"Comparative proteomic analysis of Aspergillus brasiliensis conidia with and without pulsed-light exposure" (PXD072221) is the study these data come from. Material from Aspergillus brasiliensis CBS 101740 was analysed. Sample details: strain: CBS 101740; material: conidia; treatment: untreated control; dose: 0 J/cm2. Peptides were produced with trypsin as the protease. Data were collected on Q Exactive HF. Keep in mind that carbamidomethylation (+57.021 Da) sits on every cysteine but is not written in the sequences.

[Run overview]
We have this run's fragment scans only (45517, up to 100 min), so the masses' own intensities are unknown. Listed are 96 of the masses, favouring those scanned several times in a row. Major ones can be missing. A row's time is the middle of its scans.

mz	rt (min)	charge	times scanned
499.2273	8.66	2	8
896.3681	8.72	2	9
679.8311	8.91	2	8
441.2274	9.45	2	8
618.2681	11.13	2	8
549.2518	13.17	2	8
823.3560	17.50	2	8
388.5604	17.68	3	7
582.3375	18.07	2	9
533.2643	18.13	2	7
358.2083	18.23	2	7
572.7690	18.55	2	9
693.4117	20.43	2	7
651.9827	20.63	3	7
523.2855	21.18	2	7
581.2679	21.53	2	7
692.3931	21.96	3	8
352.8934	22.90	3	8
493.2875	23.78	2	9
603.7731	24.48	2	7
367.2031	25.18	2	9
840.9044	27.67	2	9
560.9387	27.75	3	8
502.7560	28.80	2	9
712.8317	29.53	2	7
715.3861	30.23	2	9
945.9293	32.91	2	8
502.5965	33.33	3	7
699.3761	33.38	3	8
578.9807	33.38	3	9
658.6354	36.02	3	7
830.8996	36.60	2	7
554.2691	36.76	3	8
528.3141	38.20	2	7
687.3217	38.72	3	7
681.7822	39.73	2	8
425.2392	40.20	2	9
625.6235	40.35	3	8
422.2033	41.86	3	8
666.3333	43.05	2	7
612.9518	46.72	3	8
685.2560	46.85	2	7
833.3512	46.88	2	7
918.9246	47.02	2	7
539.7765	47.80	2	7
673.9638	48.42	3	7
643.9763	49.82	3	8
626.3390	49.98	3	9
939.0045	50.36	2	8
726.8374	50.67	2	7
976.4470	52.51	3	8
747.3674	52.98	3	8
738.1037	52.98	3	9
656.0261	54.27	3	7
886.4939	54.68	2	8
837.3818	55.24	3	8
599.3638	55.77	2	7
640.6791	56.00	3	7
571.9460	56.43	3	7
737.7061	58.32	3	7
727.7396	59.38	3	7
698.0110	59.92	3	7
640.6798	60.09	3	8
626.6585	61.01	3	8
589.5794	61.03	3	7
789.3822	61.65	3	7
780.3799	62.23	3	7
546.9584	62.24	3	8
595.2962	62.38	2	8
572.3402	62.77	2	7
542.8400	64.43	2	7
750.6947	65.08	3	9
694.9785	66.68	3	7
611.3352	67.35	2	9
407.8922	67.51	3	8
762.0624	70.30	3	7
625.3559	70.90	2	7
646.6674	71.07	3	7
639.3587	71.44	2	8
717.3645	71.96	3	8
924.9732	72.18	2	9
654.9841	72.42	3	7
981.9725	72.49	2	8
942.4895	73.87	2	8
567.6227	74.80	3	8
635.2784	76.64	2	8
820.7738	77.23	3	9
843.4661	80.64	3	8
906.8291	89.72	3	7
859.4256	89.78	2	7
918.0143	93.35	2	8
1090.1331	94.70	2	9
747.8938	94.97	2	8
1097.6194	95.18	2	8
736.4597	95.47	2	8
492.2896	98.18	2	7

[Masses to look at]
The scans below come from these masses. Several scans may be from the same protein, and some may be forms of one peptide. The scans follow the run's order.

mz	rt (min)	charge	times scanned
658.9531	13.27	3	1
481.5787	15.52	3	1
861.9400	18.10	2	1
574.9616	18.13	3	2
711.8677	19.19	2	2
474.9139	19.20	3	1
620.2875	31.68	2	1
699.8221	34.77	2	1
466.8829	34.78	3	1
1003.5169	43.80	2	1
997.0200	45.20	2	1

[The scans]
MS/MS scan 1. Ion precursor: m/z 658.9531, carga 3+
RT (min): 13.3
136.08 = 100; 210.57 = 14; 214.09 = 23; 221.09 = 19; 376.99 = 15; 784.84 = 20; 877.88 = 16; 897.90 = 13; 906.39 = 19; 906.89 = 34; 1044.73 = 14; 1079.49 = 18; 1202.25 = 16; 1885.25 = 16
Candidates, best first:
#1 YGGECSLEHNTCTYRK | 0.90
Protein: Antifungal protein (ASPBRDRAFT_41941, A0A1L9UKQ3)
Fragment ions:
136.08 immonium Y
221.09 b2
784.84 y12(2+)
877.88 y14(2+)
897.90 y15-NH3(2+)
906.39 y15(2+)
906.89 y15(2+) iso1
1079.49 y8

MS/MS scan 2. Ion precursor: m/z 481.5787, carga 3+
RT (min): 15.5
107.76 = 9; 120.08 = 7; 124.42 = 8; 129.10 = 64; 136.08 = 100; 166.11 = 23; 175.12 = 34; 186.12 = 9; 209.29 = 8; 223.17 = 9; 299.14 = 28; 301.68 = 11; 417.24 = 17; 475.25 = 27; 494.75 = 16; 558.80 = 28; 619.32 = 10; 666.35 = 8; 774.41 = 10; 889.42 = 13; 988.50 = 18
Candidates, best first:
#1 YYKVDGDGKIER | 0.99
Protein: Ubiquitin-like domain-containing protein (ASPBRDRAFT_117870, A0A1L9UX45)
Fragment ions:
136.08 immonium Y
175.12 y1
186.12 int GK
299.14 a2
301.68 y5(2+)
417.24 y3
494.75 y9(2+)
558.80 y10(2+)
774.41 y7
889.42 y8
988.50 y9

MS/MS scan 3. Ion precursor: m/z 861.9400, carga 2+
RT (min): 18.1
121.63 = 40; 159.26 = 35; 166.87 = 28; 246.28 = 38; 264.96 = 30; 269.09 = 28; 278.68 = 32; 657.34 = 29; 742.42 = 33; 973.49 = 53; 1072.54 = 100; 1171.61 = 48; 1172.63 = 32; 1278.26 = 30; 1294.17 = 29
Candidates, best first:
#1 DGKNHVVACPTAANLR | 0.90
Protein: Antifungal protein (ASPBRDRAFT_41941, A0A1L9UKQ3)
Fragment ions:
742.42 y7
973.49 y9
1072.54 y10
1171.61 y11

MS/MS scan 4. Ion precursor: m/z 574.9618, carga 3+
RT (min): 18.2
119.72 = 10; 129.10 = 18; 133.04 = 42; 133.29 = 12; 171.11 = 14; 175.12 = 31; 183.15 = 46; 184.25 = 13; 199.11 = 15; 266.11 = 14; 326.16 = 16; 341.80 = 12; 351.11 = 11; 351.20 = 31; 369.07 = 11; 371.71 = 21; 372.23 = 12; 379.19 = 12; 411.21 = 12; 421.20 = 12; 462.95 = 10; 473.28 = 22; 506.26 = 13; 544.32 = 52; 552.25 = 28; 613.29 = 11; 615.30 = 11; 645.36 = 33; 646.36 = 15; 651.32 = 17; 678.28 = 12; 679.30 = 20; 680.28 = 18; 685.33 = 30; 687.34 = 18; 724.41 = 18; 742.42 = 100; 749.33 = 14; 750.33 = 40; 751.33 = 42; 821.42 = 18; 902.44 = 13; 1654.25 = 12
Candidates, best first:
#1 DGKNHVVACPTAANLR | 0.99
Protein: Antifungal protein (ASPBRDRAFT_41941, A0A1L9UKQ3)
Fragment ions:
133.04 immonium C(cam)
171.11 int VA
175.12 y1
199.11 int PT
326.16 b6(2+)
371.71 y7(2+)
411.21 b8(2+)
473.28 y4
544.32 y5
552.25 b5
645.36 y6
651.32 b6
724.41 y7-H2O
742.42 y7
821.42 b8
902.44 y8

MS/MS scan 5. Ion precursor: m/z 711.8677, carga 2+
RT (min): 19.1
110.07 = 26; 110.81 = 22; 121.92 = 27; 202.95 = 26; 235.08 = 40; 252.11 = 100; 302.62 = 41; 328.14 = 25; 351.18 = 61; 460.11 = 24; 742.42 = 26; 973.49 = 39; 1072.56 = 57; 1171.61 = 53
Relative to scan 4, the neutral mass is about 300.14 Da lighter. Recurring here: scan 4's y7. Shifted by that mass: that scan's b5 to 252.11 (b2 here), b6 to 351.18 (b3 here).
Candidates, best first:
#1 NHVVACPTAANLR | 0.90
Protein: Antifungal protein (ASPBRDRAFT_41941, A0A1L9UKQ3)
Fragment ions:
110.07 immonium H
235.08 b2-NH3
252.11 b2
351.18 b3
742.42 y7
973.49 y9
1072.56 y10
1171.61 y11

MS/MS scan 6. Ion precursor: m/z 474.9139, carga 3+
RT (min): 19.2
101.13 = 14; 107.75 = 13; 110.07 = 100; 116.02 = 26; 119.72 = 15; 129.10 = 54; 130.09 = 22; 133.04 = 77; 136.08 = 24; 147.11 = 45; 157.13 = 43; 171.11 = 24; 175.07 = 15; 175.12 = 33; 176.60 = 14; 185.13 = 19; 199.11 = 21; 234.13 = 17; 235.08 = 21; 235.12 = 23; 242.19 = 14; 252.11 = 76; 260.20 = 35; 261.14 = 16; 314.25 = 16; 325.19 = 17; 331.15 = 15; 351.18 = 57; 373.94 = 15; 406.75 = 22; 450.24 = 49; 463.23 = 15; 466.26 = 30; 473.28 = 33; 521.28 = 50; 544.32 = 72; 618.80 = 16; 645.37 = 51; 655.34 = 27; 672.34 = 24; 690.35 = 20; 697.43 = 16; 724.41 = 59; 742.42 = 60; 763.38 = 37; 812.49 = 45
Same neutral mass as scan 5, in a different charge state and at about the same time. Shared peaks include that scan's b2, b3 and y7.
Candidates, best first:
#1 NHVVACPTAANLR | 0.99
Protein: Antifungal protein (ASPBRDRAFT_41941, A0A1L9UKQ3)
Fragment ions:
110.07 immonium H
133.04 immonium C(cam)
171.11 int VA
175.12 y1
199.11 int PT
235.08 b2-NH3
252.11 b2
261.14 b5(2+)
351.18 b3
450.24 b4
473.28 y4
521.28 b5
544.32 y5
645.37 y6
724.41 y7-H2O
742.42 y7

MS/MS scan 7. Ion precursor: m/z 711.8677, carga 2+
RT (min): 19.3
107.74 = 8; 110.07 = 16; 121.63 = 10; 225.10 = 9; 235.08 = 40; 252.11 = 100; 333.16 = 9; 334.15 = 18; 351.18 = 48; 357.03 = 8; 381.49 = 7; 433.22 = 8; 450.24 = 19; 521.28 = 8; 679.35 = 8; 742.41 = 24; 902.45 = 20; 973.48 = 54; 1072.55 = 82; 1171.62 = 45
Same precursor as scan 5 and at about the same time. The peaks in common include scan 5's b2, b3, y7, y9, y10 and y11.
Candidates, best first:
#1 NHVVACPTAANLR | 0.90
Protein: Antifungal protein (ASPBRDRAFT_41941, A0A1L9UKQ3)
Fragment ions:
110.07 immonium H
235.08 b2-NH3
252.11 b2
333.16 b3-H2O
334.15 b3-NH3
351.18 b3
433.22 b4-NH3
450.24 b4
521.28 b5
742.41 y7
902.45 y8
973.48 y9
1072.55 y10
1171.62 y11

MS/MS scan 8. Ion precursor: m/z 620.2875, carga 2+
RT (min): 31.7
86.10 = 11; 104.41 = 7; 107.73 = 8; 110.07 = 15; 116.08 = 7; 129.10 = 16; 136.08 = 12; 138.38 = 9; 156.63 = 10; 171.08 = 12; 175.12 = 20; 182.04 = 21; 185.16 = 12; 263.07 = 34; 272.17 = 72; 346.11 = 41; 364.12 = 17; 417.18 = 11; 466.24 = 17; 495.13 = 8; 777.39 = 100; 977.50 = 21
Candidates, best first:
#1 DM[Oxidation]TVPVDYQR | 0.99
Protein: AB hydrolase-1 domain-containing protein (ASPBRDRAFT_45142, A0A1L9UDX2)
Fragment ions:
136.08 immonium Y
175.12 y1
263.07 b2
346.11 b3-H2O
364.12 b3
466.24 y3
777.39 y6
977.50 y8

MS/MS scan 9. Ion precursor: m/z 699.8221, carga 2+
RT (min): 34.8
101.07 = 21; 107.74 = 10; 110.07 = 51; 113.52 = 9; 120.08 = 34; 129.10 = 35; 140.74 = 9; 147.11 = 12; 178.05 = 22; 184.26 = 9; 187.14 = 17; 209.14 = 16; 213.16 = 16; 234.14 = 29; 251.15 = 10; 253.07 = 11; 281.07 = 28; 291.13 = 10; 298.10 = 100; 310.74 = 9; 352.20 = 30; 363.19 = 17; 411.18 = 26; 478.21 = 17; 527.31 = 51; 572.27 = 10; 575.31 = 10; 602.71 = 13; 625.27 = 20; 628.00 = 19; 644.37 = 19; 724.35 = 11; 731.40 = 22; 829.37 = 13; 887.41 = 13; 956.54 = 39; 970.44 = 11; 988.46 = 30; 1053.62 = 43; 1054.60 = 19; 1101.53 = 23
Candidates, best first:
#1 CHLTYVFDESK | 0.99
Protein: Ubiquitin-like domain-containing protein (ASPBRDRAFT_117870, A0A1L9UX45)
Fragment ions:
110.07 immonium H
120.08 immonium F
129.10 y1-H2O
147.11 y1
234.14 y2
251.15 int HL
298.10 b2
352.20 int HLT
363.19 y3
411.18 b3
478.21 y4
625.27 y5
724.35 y6
887.41 y7
970.44 y8-H2O
988.46 y8
1101.53 y9

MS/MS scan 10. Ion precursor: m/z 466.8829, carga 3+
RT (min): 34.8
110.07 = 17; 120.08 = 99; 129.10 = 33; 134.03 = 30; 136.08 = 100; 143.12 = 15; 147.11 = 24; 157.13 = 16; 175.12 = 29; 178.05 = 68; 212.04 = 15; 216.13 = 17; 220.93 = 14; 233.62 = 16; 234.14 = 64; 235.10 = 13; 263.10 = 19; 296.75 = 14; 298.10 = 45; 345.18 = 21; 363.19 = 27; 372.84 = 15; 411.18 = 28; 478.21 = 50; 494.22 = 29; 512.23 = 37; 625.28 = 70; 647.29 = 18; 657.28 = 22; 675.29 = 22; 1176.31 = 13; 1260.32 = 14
Same neutral mass as scan 9, in a different charge state and at about the same time. The peaks in common include scan 9's b2, b3, y1, y2, y3, y4 and y5.
Candidates, best first:
#1 CHLTYVFDESK | 0.99
Protein: Ubiquitin-like domain-containing protein (ASPBRDRAFT_117870, A0A1L9UX45)
Fragment ions:
110.07 immonium H
120.08 immonium F
129.10 y1-H2O
136.08 immonium Y
147.11 y1
216.13 y2-H2O
234.14 y2
235.10 int FD-CO
263.10 int FD
298.10 b2
345.18 y3-H2O
363.19 y3
411.18 b3
478.21 y4
494.22 b4-H2O
512.23 b4
625.28 y5
647.29 a5
657.28 b5-H2O
675.29 b5

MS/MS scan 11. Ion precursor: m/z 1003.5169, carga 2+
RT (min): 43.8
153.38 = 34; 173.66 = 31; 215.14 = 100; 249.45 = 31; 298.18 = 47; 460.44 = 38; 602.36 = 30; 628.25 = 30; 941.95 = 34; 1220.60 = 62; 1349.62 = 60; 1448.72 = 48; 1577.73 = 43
Candidates, best first:
#1 TITLEVESSDTIDNVKNK | 0.60
Protein: a variant or close relative of Ubiquitin-like domain-containing protein (ASPBRDRAFT_117870, A0A1L9UX45), if the peptide is right
Fragment ions:
215.14 b2
298.18 b3-H2O
602.36 y5
1220.60 y11
1448.72 y13

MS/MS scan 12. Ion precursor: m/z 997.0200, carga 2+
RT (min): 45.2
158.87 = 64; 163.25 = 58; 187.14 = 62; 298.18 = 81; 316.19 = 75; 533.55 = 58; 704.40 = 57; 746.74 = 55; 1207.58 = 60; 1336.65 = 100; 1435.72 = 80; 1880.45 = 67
Candidates, best first:
#1 TITLEVESSDTIDNVKTK | 0.60
Protein: a variant or close relative of Ubiquitin-like domain-containing protein (ASPBRDRAFT_117870, A0A1L9UX45), if the peptide is right
Fragment ions:
187.14 a2
298.18 b3-H2O
316.19 b3
704.40 y6
1336.65 y12
1435.72 y13

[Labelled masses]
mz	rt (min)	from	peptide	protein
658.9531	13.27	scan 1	YGGECSLEHNTCTYRK	Antifungal protein (A0A1L9UKQ3)
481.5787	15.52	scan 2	YYKVDGDGKIER	Ubiquitin-like domain-containing protein (A0A1L9UX45)
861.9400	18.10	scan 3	DGKNHVVACPTAANLR	Antifungal protein (A0A1L9UKQ3)
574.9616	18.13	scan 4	DGKNHVVACPTAANLR	Antifungal protein (A0A1L9UKQ3)
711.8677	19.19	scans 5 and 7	NHVVACPTAANLR	Antifungal protein (A0A1L9UKQ3)
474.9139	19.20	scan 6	NHVVACPTAANLR	Antifungal protein (A0A1L9UKQ3)
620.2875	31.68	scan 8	DM[Oxidation]TVPVDYQR	AB hydrolase-1 domain-containing protein (A0A1L9UDX2)
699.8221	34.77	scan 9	CHLTYVFDESK	Ubiquitin-like domain-containing protein (A0A1L9UX45)
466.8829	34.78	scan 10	CHLTYVFDESK	Ubiquitin-like domain-containing protein (A0A1L9UX45)
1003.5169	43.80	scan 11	TITLEVESSDTIDNVKNK (uncertain)	a variant or close relative of Ubiquitin-like domain-containing protein (A0A1L9UX45), if the peptide is right
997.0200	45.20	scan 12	TITLEVESSDTIDNVKTK (uncertain)	a variant or close relative of Ubiquitin-like domain-containing protein (A0A1L9UX45), if the peptide is right

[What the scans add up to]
- Scans 1, 3, 4, 5, 6 and 7: 3 peptides of Antifungal protein (ASPBRDRAFT_41941, A0A1L9UKQ3). These scans cover residues 25-56 of its 79 residues.
- Scans 2, 9 and 10: 2 peptides of Ubiquitin-like domain-containing protein (ASPBRDRAFT_117870, A0A1L9UX45). These scans cover residues 105-116 and 144-154 of its 154 residues. Scans 11 and 12 may belong here too.